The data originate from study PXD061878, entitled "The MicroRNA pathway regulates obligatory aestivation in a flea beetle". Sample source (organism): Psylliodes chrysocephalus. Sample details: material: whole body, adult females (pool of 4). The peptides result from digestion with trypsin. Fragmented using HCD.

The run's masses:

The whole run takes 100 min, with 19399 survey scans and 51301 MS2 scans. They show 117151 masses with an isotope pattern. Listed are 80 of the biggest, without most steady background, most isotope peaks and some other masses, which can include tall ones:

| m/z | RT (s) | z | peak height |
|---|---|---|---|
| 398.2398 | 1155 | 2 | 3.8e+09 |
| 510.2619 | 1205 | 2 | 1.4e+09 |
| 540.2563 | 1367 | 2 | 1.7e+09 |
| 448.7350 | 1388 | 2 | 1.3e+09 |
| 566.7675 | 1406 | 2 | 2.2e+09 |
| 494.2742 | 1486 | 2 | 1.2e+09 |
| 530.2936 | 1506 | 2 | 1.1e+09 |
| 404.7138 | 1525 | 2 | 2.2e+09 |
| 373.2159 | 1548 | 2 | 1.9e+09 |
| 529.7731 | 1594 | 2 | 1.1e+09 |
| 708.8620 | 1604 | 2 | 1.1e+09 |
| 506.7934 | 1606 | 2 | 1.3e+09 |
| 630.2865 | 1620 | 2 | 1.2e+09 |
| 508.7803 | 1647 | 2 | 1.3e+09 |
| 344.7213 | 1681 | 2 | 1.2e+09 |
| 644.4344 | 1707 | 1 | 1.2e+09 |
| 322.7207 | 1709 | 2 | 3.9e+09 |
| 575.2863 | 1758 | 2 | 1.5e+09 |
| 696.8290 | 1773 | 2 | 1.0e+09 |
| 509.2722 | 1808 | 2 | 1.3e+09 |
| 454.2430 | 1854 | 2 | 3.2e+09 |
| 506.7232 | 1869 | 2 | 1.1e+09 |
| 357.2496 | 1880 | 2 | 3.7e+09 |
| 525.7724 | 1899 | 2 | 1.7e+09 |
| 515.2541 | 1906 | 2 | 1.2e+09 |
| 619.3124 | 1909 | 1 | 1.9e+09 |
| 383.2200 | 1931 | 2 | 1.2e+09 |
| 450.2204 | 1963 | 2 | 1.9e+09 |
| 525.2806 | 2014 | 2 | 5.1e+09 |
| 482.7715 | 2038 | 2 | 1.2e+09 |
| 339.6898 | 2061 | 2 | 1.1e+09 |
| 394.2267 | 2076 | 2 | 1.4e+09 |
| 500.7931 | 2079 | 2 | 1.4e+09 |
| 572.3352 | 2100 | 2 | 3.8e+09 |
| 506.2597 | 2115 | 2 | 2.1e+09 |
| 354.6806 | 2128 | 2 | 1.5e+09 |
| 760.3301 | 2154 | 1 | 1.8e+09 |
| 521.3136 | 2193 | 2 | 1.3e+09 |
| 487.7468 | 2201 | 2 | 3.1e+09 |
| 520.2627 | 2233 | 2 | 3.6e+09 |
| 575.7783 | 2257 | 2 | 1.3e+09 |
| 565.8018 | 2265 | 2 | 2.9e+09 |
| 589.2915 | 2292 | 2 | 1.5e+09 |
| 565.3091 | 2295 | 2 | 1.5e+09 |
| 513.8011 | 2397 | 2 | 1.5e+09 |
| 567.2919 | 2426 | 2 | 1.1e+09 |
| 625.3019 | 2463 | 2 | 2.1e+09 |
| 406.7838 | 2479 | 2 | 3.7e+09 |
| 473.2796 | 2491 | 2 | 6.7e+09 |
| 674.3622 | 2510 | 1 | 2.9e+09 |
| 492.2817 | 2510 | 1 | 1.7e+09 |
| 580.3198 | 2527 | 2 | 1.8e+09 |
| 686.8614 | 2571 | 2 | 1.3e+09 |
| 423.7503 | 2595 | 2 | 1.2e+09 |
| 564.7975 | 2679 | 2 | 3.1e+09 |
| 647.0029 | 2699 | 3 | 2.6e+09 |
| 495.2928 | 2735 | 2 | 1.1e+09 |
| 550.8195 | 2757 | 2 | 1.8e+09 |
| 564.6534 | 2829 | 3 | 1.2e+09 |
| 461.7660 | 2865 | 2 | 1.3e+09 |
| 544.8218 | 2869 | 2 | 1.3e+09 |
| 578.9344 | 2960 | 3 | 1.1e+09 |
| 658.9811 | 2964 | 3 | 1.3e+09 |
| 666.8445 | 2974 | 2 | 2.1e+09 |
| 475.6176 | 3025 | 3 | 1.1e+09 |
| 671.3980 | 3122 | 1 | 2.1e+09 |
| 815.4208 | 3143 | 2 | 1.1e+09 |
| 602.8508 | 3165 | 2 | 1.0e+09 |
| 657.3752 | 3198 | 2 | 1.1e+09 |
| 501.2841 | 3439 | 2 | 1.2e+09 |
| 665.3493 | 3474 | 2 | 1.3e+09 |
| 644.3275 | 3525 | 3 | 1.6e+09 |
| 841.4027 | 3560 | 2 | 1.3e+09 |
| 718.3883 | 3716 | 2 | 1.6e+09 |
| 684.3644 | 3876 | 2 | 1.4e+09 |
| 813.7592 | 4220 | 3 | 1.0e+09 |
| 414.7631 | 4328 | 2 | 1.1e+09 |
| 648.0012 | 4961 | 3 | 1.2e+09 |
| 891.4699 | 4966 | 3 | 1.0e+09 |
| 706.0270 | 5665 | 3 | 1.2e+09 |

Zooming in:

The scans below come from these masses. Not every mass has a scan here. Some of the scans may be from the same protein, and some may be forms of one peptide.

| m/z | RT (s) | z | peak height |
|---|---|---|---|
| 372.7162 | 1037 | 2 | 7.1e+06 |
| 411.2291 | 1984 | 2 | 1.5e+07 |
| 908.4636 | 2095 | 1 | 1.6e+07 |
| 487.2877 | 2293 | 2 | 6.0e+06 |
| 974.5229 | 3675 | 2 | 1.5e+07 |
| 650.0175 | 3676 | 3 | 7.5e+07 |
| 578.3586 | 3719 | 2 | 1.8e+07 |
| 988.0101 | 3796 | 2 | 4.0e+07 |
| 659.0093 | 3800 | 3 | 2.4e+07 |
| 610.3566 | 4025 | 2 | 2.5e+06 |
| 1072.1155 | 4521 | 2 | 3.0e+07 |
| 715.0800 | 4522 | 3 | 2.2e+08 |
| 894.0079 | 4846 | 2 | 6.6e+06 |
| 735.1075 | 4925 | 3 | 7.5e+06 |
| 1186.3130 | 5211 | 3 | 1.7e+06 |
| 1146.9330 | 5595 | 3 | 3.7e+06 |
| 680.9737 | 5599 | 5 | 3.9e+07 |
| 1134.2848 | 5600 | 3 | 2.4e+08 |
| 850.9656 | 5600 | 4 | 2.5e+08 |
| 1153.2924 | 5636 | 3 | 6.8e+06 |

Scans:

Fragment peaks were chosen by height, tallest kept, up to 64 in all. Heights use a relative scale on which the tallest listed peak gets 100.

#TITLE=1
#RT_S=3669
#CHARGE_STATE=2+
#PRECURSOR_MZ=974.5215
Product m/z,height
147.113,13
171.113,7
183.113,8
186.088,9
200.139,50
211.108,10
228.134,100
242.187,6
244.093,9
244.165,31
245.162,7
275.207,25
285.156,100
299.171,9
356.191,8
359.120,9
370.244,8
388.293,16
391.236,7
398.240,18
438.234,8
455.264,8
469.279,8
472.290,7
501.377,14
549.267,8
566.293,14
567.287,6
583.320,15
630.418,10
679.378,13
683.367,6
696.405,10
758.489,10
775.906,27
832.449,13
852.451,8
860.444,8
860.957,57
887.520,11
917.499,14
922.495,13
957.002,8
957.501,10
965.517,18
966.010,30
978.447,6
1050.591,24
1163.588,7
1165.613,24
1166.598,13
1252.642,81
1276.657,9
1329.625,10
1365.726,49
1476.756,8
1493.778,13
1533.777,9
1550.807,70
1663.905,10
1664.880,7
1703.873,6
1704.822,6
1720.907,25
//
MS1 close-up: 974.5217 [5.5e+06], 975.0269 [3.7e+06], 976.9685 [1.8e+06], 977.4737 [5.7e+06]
What each peak is:
147.113 → y1
275.207 → y2
388.293 → y3
501.377 → y4
630.418 → y5
887.520 → y7
1050.591 → y8
1165.613 → y9
1252.642 → y10
1365.726 → y11
683.367 → y11++
1493.778 → y12
1550.807 → y13
775.906 → y13++
1663.905 → y14
832.449 → y14++
1720.907 → y15
860.957 → y15++
917.499 → y16++
228.134 → b2
285.156 → b3
398.240 → b4
455.264 → b5
583.320 → b6
696.405 → b7
1476.756 → y12-NH3
1533.777 → y13-NH3
1703.873 → y15-NH3
852.451 → y15-NH3++
211.108 → b2-NH3
438.234 → b5-NH3
566.293 → b6-NH3
679.378 → b7-NH3
200.139 → a2
370.244 → a4
965.517 → prec-H2O++
966.010 → prec-NH3++
171.113 → internal LG
186.088 → internal GQ
242.187 → internal LK
299.171 → internal LGQ
356.191 → internal GLGQ
Shortlist:
1. NLGLGQLSDYEQELLKK (confidence 0.99)

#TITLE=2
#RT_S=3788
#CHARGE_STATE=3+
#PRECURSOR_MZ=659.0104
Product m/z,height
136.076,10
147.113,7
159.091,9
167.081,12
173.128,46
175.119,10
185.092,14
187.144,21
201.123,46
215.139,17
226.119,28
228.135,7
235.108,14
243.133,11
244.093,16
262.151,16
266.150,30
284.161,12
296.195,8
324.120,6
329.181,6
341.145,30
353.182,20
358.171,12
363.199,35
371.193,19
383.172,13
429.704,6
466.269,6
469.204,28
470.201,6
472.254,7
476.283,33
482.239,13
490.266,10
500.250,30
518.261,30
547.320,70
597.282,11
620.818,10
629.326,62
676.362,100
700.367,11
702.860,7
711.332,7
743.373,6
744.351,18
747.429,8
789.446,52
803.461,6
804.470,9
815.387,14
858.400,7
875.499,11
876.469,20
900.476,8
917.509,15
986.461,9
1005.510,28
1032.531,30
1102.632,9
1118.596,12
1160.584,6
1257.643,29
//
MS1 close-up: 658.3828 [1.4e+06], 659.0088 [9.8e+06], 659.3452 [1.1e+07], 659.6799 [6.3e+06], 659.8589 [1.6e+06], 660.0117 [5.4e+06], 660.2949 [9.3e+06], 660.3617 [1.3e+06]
What each peak is:
175.119 → y1
262.151 → y2
363.199 → y3
476.283 → y4
547.320 → y5
676.362 → y6
789.446 → y7
917.509 → y8
1032.531 → y9
1160.584 → y10
1257.643 → y11
629.326 → y11++
702.860 → y12++
201.123 → b2
900.476 → y8-NH3
466.269 → b5-H2O
700.367 → b7-H2O
173.128 → a2
167.081 → internal PS-H2O
185.092 → internal PS
187.144 → internal LT-CO
215.139 → internal LT
226.119 → internal PQ
235.108 → internal SF
243.133 → internal LE
244.093 → internal QD
266.150 → internal PSV-H2O
284.161 → internal PSV
341.145 → internal PQD
353.182 → internal QLE-H2O
371.193 → internal QLE
469.204 → internal PQDQ
518.261 → internal PSVSF
711.332 → internal PQDQLE
Shortlist:
1. VTPSVSFPQDQLEALTSR (confidence 0.99)

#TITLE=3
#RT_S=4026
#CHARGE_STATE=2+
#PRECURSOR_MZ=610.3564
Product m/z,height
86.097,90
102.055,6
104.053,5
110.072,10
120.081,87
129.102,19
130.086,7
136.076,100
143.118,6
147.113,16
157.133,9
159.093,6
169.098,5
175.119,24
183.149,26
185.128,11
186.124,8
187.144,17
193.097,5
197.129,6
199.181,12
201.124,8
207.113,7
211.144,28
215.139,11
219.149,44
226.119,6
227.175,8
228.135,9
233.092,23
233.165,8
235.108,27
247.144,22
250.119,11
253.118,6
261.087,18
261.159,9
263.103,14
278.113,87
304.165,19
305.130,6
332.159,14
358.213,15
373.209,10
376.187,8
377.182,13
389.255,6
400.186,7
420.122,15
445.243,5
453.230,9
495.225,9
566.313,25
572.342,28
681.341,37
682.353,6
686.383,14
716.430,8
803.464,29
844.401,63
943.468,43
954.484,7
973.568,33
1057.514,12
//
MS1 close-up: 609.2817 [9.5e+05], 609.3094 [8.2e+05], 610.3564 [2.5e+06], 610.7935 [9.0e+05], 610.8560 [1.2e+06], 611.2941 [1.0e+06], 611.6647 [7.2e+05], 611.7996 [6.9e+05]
What each peak is:
175.119 → y1
716.430 → y6
803.464 → y7
973.568 → y9
247.144 → b2
304.165 → b3
219.149 → a2
86.097 → imm L/I
120.081 → imm F
Shortlist:
1. VFGISTLDIVR (confidence 0.99)
Another precursor seems to contribute: YNVYDLFMR (2+, m/z 610.79): b2 278.113, b3 377.182, y3 453.230, y4 566.313, y5 681.341, y6 844.401, y7 943.468, y8 1057.514

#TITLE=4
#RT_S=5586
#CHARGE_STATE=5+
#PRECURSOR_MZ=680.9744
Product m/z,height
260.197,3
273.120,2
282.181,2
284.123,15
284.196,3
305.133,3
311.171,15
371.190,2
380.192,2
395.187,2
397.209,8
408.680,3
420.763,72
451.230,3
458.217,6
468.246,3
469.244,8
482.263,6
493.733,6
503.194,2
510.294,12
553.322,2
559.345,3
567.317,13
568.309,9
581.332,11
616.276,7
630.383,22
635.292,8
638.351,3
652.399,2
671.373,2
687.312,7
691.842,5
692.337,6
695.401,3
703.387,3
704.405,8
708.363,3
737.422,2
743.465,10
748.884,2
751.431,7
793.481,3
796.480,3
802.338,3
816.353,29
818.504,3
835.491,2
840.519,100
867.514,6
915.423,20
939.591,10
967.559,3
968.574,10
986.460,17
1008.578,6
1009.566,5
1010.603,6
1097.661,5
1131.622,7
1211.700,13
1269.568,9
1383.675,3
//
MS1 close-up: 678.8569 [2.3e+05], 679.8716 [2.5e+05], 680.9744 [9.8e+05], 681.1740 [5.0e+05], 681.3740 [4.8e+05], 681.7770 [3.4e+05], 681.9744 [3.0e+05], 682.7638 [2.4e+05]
What each peak is:
260.197 → y2
559.345 → y5
630.383 → y6
743.465 → y7
840.519 → y8
420.763 → y8++
939.591 → y9
1097.661 → y11
1211.700 → y12
616.276 → b6
687.312 → b7
816.353 → b8
915.423 → b9
986.460 → b10
1269.568 → b13
695.401 → y14-H2O++
273.120 → internal NSA
282.181 → internal PIA
284.123 → internal APD
284.196 → internal LIG
311.171 → internal NPV
371.190 → internal AAEV
397.209 → internal EVAP
469.244 → internal PVNSA
482.263 → internal PIAAE
510.294 → internal PDALI
567.317 → internal PDALIG
568.309 → internal PVNSAV
581.332 → internal PIAAEV
Shortlist:
1. ALAEC[+57.0215]AAEVAPDALIGIITNPVNSAVPIAAEVLK (confidence 0.90)

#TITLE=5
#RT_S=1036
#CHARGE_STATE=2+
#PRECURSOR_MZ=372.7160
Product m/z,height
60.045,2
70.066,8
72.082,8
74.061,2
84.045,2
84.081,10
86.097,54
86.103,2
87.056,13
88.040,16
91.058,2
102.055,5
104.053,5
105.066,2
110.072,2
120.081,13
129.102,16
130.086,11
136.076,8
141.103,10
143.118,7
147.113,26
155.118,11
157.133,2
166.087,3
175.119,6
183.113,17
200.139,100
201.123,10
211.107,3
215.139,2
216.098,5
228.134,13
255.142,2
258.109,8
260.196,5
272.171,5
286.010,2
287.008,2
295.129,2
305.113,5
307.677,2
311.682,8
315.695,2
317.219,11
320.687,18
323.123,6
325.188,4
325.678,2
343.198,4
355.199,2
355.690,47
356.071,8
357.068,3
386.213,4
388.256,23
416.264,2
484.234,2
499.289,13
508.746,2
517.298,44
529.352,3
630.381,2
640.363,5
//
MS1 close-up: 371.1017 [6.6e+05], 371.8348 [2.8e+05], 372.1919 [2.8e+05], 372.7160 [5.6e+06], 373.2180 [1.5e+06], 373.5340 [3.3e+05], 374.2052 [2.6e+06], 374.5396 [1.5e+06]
What each peak is:
147.113 → y1
260.196 → y2
317.219 → y3
388.256 → y4
517.298 → y5
630.381 → y6
315.695 → y6++
228.134 → b2
129.102 → y1-H2O
130.086 → y1-NH3
499.289 → y5-H2O
211.107 → b2-NH3
87.056 → a1
200.139 → a2
258.109 → internal EAG
84.045 → imm E-H2O
84.081 → imm K-NH3
86.097 → imm L/I
102.055 → imm E
Shortlist:
1. NIEAGIK (confidence 0.99)

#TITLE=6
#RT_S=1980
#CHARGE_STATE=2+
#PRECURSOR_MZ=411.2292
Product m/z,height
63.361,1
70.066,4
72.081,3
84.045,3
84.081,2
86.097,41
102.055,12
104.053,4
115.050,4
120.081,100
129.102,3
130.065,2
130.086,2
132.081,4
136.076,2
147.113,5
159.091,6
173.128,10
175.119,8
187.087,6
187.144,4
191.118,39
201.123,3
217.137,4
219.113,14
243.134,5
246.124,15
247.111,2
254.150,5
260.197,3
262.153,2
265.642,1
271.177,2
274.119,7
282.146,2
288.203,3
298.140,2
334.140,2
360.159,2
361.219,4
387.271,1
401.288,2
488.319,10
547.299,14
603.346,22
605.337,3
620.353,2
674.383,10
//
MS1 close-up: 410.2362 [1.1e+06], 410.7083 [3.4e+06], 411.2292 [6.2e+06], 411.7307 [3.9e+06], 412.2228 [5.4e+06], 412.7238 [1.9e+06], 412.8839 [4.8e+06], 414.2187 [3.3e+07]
What each peak is:
175.119 → y1
288.203 → y2
401.288 → y3
488.319 → y4
603.346 → y5
674.383 → y6
219.113 → b2
334.140 → b3
271.177 → y2-NH3
191.118 → a2
173.128 → internal SL-CO
201.123 → internal SL
86.097 → imm L/I
120.081 → imm F
Shortlist:
1. FAN[+0.9840]SLLR (confidence 0.99)

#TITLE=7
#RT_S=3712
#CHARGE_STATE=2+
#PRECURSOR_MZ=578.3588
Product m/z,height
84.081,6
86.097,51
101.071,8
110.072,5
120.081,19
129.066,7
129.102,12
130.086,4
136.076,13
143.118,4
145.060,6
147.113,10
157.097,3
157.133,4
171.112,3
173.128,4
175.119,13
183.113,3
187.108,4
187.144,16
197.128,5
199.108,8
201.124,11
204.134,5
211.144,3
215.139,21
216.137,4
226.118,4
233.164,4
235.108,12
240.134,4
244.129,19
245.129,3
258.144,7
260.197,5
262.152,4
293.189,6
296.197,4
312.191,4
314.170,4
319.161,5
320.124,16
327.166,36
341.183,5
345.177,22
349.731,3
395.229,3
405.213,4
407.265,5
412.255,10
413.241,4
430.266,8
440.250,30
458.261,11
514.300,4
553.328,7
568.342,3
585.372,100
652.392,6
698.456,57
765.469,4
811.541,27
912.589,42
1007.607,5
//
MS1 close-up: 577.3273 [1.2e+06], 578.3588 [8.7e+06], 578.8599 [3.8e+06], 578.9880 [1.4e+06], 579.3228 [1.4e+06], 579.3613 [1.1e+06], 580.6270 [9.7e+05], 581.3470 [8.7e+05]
What each peak is:
175.119 → y1
262.152 → y2
585.372 → y5
293.189 → y5++
698.456 → y6
349.731 → y6++
811.541 → y7
912.589 → y8
145.060 → b2
244.129 → b3
345.177 → b4
458.261 → b5
568.342 → y5-NH3
226.118 → b3-H2O
327.166 → b4-H2O
440.250 → b5-H2O
216.137 → a3
430.266 → a5
129.102 → internal GV-CO
157.097 → internal GV
173.128 → internal VT-CO
183.113 → internal VT-H2O
187.144 → internal TI-CO
197.128 → internal TI-H2O
201.124 → internal VT
211.144 → internal IP
215.139 → internal TI
240.134 → internal GVT-H2O
258.144 → internal GVT
86.097 → imm L/I
Shortlist:
1. SGVTIIPLLSR (confidence 0.99)

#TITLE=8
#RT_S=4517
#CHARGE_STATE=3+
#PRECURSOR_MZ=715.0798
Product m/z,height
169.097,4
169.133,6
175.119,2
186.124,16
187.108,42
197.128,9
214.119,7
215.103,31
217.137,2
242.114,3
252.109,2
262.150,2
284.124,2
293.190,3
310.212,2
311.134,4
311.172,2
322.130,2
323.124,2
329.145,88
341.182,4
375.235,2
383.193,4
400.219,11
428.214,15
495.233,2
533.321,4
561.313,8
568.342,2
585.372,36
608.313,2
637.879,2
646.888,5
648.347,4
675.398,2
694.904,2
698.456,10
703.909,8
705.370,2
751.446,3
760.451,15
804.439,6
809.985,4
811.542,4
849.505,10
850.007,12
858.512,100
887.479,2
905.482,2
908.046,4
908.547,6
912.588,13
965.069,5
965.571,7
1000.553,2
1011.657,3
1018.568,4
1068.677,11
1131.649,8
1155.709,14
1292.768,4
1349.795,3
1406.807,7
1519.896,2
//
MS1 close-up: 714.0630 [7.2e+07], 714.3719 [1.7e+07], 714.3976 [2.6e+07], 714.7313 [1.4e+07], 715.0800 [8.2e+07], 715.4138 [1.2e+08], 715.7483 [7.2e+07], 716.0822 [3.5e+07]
Compared with scan 7, this peptide measures about 987.51 Da heavier. Recurring here: scan 7's y1, y2, y5, y5++, y6, y7 and y8.
What each peak is:
175.119 → y1
262.150 → y2
375.235 → y3
585.372 → y5
293.190 → y5++
698.456 → y6
811.542 → y7
912.588 → y8
1011.657 → y9
1068.677 → y10
1155.709 → y11
1292.768 → y12
646.888 → y12++
1349.795 → y13
675.398 → y13++
1406.807 → y14
703.909 → y14++
1519.896 → y15
760.451 → y15++
809.985 → y16++
858.512 → y17++
908.046 → y18++
965.069 → y19++
215.103 → b2
329.145 → b3
428.214 → b4
568.342 → y5-NH3
637.879 → y12-H2O++
694.904 → y14-H2O++
751.446 → y15-H2O++
849.505 → y17-H2O++
311.134 → b3-H2O
187.108 → a2
400.219 → a4
169.133 → internal VP-CO
186.124 → internal VN-CO
197.128 → internal VP
214.119 → internal VN
252.109 → internal GGH
310.212 → internal PVI
311.172 → internal NVP
561.313 → internal PVIGGH
850.007 → y17-H2O++ isotope
908.547 → y18++ isotope
965.571 → y19++ isotope
Shortlist:
1. DVNVPVIGGHSGVTIIPLLSR (confidence 0.99)

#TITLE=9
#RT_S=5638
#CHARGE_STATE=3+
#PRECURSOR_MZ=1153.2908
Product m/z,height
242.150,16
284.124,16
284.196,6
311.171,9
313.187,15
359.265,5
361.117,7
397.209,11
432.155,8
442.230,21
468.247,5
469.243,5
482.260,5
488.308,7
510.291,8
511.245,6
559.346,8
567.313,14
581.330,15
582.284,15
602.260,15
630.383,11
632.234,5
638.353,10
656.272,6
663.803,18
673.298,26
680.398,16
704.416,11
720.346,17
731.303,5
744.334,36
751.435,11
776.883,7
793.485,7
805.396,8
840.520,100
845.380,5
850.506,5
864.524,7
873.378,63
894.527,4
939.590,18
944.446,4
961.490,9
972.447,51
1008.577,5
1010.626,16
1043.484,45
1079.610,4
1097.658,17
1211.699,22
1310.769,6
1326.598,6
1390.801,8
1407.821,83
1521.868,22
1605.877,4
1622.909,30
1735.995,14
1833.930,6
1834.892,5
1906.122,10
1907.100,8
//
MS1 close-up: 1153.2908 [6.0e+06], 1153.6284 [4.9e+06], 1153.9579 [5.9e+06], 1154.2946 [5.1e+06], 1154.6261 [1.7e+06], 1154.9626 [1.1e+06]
Compared with scan 4, the neutral mass is about 57.01 Da heavier. The peaks in common include scan 4's y5, y6, y8, y9, y11 and y12. Shifted by that mass: scan 4's b6 to 673.298, b7 to 744.334, b8 to 873.378, b9 to 972.447, b10 to 1043.484.
What each peak is:
359.265 → y3
488.308 → y4
559.346 → y5
630.383 → y6
840.520 → y8
939.590 → y9
1010.626 → y10
1097.658 → y11
1211.699 → y12
1310.769 → y13
1407.821 → y14
704.416 → y14++
1521.868 → y15
1622.909 → y16
1735.995 → y17
242.150 → b2
313.187 → b3
442.230 → b4
602.260 → b5
673.298 → b6
744.334 → b7
873.378 → b8
972.447 → b9
1043.484 → b10
1326.598 → b13
1390.801 → y14-NH3
1605.877 → y16-NH3
845.380 → a8
944.446 → a9
284.124 → internal APD
284.196 → internal LIG
311.171 → internal NPV
361.117 → internal AEC[+57.0215]
397.209 → internal EVAP
432.155 → internal AEC[+57.0215]A
469.243 → internal PVNSA
482.260 → internal PIAAE
510.291 → internal PDALI
567.313 → internal PDALIG
581.330 → internal PIAAEV
Shortlist:
1. [+57.0215]-ALAEC[+57.0215]AAEVAPDALIGIITNPVNSAVPIAAEVLK (confidence 0.75)
2. none of these (confidence 0.25)

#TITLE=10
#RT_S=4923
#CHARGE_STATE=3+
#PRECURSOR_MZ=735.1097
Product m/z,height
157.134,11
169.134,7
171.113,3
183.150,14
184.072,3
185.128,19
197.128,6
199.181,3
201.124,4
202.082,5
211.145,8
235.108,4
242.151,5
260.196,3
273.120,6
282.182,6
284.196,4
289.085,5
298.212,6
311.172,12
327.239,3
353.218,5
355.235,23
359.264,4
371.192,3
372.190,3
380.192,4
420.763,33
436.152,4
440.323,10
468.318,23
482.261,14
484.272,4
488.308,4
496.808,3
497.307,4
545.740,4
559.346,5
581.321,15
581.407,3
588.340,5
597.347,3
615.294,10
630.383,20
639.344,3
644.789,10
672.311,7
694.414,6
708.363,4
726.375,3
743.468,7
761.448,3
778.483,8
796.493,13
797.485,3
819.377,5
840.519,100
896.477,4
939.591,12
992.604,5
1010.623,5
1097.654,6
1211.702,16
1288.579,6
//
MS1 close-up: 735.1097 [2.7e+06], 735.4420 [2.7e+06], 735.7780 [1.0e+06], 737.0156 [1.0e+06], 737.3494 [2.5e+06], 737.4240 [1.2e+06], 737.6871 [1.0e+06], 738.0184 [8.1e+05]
Compared with scan 4, this peptide measures about 1197.53 Da lighter. Shared peaks include scan 4's y5, y6, y7, y8, y8++, y9, y11 and y12.
What each peak is:
260.196 → y2
359.264 → y3
488.308 → y4
559.346 → y5
630.383 → y6
743.468 → y7
840.519 → y8
420.763 → y8++
939.591 → y9
1010.623 → y10
1097.654 → y11
1211.702 → y12
185.128 → b2
298.212 → b3
355.235 → b4
468.318 → b5
581.407 → b6
796.493 → b8
992.604 → b10
496.808 → y10-H2O++
497.307 → y10-NH3++
597.347 → y12-H2O++
778.483 → b8-H2O
157.134 → a2
327.239 → a4
440.323 → a5
169.134 → internal PV-CO
171.113 → internal IG
183.150 → internal PI-CO
184.072 → internal NS-H2O
197.128 → internal PV
202.082 → internal NS
211.145 → internal PI
273.120 → internal NSA
282.182 → internal PIA
284.196 → internal LIG
311.172 → internal NPV
353.218 → internal PIAA
371.192 → internal AAEV
372.190 → internal VNSA
482.261 → internal PIAAE
Shortlist:
1. ALIGIITNPVNSAVPIAAEVLK (confidence 0.99)

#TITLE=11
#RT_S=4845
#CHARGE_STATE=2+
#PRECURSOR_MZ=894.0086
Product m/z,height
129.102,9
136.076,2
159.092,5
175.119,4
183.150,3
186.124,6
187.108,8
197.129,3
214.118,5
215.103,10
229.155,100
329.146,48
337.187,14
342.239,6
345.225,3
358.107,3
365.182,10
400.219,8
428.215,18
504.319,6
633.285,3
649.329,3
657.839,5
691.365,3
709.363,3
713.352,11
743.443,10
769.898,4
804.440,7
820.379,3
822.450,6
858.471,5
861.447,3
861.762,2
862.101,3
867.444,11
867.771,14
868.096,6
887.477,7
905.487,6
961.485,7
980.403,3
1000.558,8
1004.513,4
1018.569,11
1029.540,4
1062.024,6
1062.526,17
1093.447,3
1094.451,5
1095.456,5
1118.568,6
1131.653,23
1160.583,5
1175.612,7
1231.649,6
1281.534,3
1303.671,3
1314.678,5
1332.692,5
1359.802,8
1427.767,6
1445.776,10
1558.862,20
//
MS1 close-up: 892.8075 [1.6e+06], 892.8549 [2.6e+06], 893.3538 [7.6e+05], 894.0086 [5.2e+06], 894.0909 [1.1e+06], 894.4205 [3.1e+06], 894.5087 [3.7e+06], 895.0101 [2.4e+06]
Compared with scan 8, this peptide measures about 356.21 Da lighter. The peaks in common include scan 8's b2, b3 and b4. Shifted by that mass: scan 8's y5 to 229.155 (y2 here), y6 to 342.239 (y3 here).
What each peak is:
229.155 → y2
342.239 → y3
1359.802 → y14
215.103 → b2
329.146 → b3
428.215 → b4
1231.649 → b13
1332.692 → b14
1445.776 → b15
1558.862 → b16
1314.678 → b14-H2O
657.839 → b14-H2O++
1427.767 → b15-H2O
187.108 → a2
400.219 → a4
186.124 → internal VN-CO
197.129 → internal VP
214.118 → internal VN
Shortlist:
1. DVNVPVIGGHSGVTIIPL (confidence 0.90)

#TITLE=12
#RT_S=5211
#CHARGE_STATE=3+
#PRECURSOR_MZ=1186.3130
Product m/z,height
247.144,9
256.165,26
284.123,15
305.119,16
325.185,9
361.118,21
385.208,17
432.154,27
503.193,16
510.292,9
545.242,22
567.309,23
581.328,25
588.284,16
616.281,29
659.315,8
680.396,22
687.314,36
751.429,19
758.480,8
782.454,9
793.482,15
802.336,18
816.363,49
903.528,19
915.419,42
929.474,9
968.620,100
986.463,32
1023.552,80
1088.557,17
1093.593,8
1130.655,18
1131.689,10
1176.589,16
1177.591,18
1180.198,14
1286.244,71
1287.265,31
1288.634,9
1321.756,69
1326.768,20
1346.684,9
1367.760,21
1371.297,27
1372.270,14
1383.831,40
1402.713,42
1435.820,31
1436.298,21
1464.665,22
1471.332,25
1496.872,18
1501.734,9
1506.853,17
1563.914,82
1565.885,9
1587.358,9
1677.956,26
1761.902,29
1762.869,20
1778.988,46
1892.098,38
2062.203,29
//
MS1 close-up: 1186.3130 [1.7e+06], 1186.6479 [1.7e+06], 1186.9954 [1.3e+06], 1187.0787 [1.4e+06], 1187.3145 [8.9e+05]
What each peak is:
758.480 → y7
968.620 → y9
1563.914 → y15
782.454 → y15++
1677.956 → y16
1778.988 → y17
1892.098 → y18
2062.203 → y20
1180.198 → y23++
1286.244 → y25++
1321.756 → y26++
1371.297 → y27++
1435.820 → y28++
1471.332 → y29++
1506.853 → y30++
256.165 → b3
385.208 → b4
545.242 → b5
616.281 → b6
687.314 → b7
816.363 → b8
915.419 → b9
986.463 → b10
588.284 → a6
659.315 → a7
284.123 → internal APD
361.118 → internal AEC[+57.0215]
432.154 → internal AEC[+57.0215]A
510.292 → internal PDALI
581.328 → internal PIAAEV
Shortlist:
1. ALAEC[+57.0215]AAEVAPDALIGIITNPVNS[+27.9949]AVPIAAEVLKK (confidence 0.35)
2. none of these (confidence 0.65)

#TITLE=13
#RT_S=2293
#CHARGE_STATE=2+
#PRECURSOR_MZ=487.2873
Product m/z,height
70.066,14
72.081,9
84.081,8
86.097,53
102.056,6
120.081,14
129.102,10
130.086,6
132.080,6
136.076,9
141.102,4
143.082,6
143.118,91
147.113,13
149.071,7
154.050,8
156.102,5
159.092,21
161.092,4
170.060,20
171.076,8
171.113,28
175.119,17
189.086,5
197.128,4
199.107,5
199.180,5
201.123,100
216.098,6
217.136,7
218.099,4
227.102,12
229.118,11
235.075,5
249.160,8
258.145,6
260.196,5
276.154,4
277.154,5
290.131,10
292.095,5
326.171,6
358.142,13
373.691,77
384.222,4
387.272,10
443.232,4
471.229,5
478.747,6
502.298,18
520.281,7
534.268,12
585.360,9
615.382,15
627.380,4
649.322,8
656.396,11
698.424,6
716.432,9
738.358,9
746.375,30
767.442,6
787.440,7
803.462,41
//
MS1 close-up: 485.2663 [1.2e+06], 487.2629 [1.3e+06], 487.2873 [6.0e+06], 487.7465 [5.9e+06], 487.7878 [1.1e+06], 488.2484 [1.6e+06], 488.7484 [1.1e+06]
Compared with scan 3, the neutral mass is about 246.14 Da lighter. The peaks in common include that scan's y1, y6 and y7.
What each peak is:
175.119 → y1
387.272 → y3
502.298 → y4
615.382 → y5
716.432 → y6
803.462 → y7
171.113 → b2
258.145 → b3
698.424 → y6-H2O
143.118 → a2
72.081 → imm V
86.097 → imm L/I
Shortlist:
1. GISTLDIVR (confidence 0.99)

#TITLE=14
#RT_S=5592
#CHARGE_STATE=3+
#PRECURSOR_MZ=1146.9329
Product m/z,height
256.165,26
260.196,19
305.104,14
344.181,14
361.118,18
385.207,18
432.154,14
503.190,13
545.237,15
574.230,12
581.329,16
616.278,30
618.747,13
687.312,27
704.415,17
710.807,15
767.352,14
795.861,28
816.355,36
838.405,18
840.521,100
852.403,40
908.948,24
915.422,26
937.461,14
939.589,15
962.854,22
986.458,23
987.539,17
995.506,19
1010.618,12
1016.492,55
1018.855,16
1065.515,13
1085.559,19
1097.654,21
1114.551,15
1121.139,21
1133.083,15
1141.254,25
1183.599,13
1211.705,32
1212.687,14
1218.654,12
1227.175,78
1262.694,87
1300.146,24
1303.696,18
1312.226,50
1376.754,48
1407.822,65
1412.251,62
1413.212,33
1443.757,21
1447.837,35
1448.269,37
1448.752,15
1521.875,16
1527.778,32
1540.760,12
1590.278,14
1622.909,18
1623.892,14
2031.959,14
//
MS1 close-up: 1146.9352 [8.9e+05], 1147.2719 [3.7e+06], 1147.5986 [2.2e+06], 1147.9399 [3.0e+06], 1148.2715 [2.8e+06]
Compared with scan 4, this peptide measures about 37.94 Da heavier. The peaks in common include that scan's b8, b9, b10, y2, y8, y9, y11 and y12.
What each peak is:
260.196 → y2
840.521 → y8
939.589 → y9
1010.618 → y10
1097.654 → y11
1211.705 → y12
1407.822 → y14
704.415 → y14++
1521.875 → y15
1622.909 → y16
1227.175 → y24++
1262.694 → y25++
1312.226 → y26++
1376.754 → y27++
1412.251 → y28++
1527.778 → y30++
1085.559 → y32+++
256.165 → b3
385.207 → b4
545.237 → b5
616.278 → b6
687.312 → b7
816.355 → b8
915.422 → b9
986.458 → b10
2031.959 → b20
1218.654 → y24-NH3++
1303.696 → y26-NH3++
1065.515 → b11-H2O
1141.254 → prec-NH3+++
361.118 → internal AEC[+57.0215]
432.154 → internal AEC[+57.0215]A
581.329 → internal PIAAEV
Shortlist:
1. ALAEC[+57.0215]AAEVAPDALIGIITNPVNSAVPIAAEVLK and a calcium ion in place of two protons (+37.947 Da), position not fixed by the fragments (confidence 0.90)

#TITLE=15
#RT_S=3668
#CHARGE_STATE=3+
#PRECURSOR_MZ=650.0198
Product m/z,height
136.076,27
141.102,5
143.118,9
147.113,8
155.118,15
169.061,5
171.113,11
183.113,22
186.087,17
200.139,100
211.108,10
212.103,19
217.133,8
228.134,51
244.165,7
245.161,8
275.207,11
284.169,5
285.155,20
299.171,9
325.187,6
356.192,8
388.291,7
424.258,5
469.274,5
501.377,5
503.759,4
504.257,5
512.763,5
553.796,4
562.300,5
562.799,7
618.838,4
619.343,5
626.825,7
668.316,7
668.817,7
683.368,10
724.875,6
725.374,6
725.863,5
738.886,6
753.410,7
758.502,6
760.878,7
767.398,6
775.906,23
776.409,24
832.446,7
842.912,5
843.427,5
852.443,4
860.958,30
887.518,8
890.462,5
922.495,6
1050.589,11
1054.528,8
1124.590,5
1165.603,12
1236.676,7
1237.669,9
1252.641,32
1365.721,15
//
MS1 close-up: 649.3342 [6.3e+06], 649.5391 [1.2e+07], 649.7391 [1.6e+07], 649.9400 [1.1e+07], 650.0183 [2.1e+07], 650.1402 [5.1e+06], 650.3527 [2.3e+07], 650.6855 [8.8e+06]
The same neutral mass as scan 1, at another charge and at about the same time. Shared peaks include that scan's y8, y9, y10, y11, y11++, y13++, y14++ and y15++.
What each peak is:
147.113 → y1
275.207 → y2
388.291 → y3
501.377 → y4
887.518 → y7
1050.589 → y8
1165.603 → y9
1252.641 → y10
626.825 → y10++
1365.721 → y11
683.368 → y11++
775.906 → y13++
832.446 → y14++
860.958 → y15++
228.134 → b2
285.155 → b3
738.886 → y12-NH3++
767.398 → y13-NH3++
852.443 → y15-NH3++
211.108 → b2-NH3
200.139 → a2
143.118 → internal LG-CO
171.113 → internal LG
186.087 → internal GQ
299.171 → internal LGQ
356.192 → internal GLGQ
136.076 → imm Y
776.409 → y13++ isotope
Shortlist:
1. NLGLGQLSDYEQELLKK (confidence 0.99)

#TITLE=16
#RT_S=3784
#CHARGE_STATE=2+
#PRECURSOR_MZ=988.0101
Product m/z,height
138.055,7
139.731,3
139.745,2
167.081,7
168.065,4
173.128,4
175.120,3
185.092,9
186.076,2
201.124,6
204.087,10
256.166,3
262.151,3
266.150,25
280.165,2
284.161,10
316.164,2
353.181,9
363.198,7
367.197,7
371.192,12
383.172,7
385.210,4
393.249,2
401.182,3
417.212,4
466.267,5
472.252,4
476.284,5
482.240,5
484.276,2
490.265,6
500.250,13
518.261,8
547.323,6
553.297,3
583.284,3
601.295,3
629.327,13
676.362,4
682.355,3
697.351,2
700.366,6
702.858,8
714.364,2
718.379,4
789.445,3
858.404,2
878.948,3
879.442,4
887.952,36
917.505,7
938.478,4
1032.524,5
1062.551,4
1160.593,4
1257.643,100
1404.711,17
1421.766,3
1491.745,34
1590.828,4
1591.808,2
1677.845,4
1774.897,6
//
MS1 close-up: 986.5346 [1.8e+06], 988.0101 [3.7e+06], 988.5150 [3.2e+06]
The same neutral mass as scan 2, at another charge and at about the same time. Recurring here: that scan's y6, y7, y8, y9, y10, y11, y11++ and y12++.
What each peak is:
175.120 → y1
262.151 → y2
363.198 → y3
476.284 → y4
547.323 → y5
676.362 → y6
789.445 → y7
917.505 → y8
1032.524 → y9
1160.593 → y10
1257.643 → y11
629.327 → y11++
1404.711 → y12
702.858 → y12++
1491.745 → y13
1590.828 → y14
1677.845 → y15
1774.897 → y16
887.952 → y16++
938.478 → y17++
201.124 → b2
385.210 → b4
484.276 → b5
718.379 → b7
878.948 → y16-H2O++
879.442 → y16-NH3++
280.165 → b3-H2O
367.197 → b4-H2O
466.267 → b5-H2O
553.297 → b6-H2O
700.366 → b7-H2O
173.128 → a2
167.081 → internal PS-H2O
185.092 → internal PS
266.150 → internal PSV-H2O
284.161 → internal PSV
353.181 → internal QLE-H2O
371.192 → internal QLE
518.261 → internal PSVSF
Shortlist:
1. VTPSVSFPQDQLEALTSR (confidence 0.99)

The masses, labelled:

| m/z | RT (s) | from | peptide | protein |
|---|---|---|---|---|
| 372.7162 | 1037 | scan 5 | NIEAGIK | Malate dehydrogenase, mitochondrial (A0A9P0CJV0) |
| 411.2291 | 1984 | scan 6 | FAN[+0.9840]SLLR | Malate dehydrogenase, mitochondrial (A0A9P0CJV0) |
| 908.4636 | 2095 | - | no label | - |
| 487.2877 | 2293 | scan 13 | GISTLDIVR | Malate dehydrogenase, mitochondrial (A0A9P0CJV0) |
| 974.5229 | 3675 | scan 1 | NLGLGQLSDYEQELLKK | Malate dehydrogenase, mitochondrial (A0A9P0CJV0) |
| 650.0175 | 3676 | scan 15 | NLGLGQLSDYEQELLKK | Malate dehydrogenase, mitochondrial (A0A9P0CJV0) |
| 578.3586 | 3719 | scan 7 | SGVTIIPLLSR | Malate dehydrogenase, mitochondrial (A0A9P0CJV0) |
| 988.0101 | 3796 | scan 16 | VTPSVSFPQDQLEALTSR | Malate dehydrogenase, mitochondrial (A0A9P0CJV0) |
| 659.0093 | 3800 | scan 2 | VTPSVSFPQDQLEALTSR | Malate dehydrogenase, mitochondrial (A0A9P0CJV0) |
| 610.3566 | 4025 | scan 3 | VFGISTLDIVR | Malate dehydrogenase, mitochondrial (A0A9P0CJV0) |
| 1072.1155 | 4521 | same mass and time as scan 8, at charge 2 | DVNVPVIGGHSGVTIIPLLSR | Malate dehydrogenase, mitochondrial (A0A9P0CJV0) |
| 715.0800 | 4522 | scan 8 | DVNVPVIGGHSGVTIIPLLSR | Malate dehydrogenase, mitochondrial (A0A9P0CJV0) |
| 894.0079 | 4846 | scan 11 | DVNVPVIGGHSGVTIIPL | Malate dehydrogenase, mitochondrial (A0A9P0CJV0) |
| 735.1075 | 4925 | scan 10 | ALIGIITNPVNSAVPIAAEVLK | Malate dehydrogenase, mitochondrial (A0A9P0CJV0) |
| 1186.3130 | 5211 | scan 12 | ALAEC[+57.0215]AAEVAPDALIGIITNPVNS[+27.9949]AVPIAAEVLKK (only a guess) | Malate dehydrogenase, mitochondrial (A0A9P0CJV0), if the peptide is right |
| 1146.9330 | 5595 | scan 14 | ALAEC[+57.0215]AAEVAPDALIGIITNPVNSAVPIAAEVLK, carrying a calcium ion in place of two protons (+37.947 Da) at an undetermined site | Malate dehydrogenase, mitochondrial (A0A9P0CJV0) |
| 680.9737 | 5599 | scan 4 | ALAEC[+57.0215]AAEVAPDALIGIITNPVNSAVPIAAEVLK | Malate dehydrogenase, mitochondrial (A0A9P0CJV0) |
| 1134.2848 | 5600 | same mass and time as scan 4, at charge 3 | ALAEC[+57.0215]AAEVAPDALIGIITNPVNSAVPIAAEVLK | Malate dehydrogenase, mitochondrial (A0A9P0CJV0) |
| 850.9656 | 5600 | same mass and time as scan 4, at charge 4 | ALAEC[+57.0215]AAEVAPDALIGIITNPVNSAVPIAAEVLK | Malate dehydrogenase, mitochondrial (A0A9P0CJV0) |
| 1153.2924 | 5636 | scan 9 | [+57.0215]-ALAEC[+57.0215]AAEVAPDALIGIITNPVNSAVPIAAEVLK (uncertain) | Malate dehydrogenase, mitochondrial (A0A9P0CJV0), if the peptide is right |

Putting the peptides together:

- Scans 1, 2, 3, 4, 5, 6, 7, 8, 10, 11, 13, 14, 15 and 16: 11 peptides of Malate dehydrogenase, mitochondrial (PSYICH_LOCUS1346, A0A9P0CJV0). These scans cover residues 122-155, 165-175, 190-228, 257-263, 301-317 and 325-331 of its 335 residues. Scans 9 and 12 may belong here too.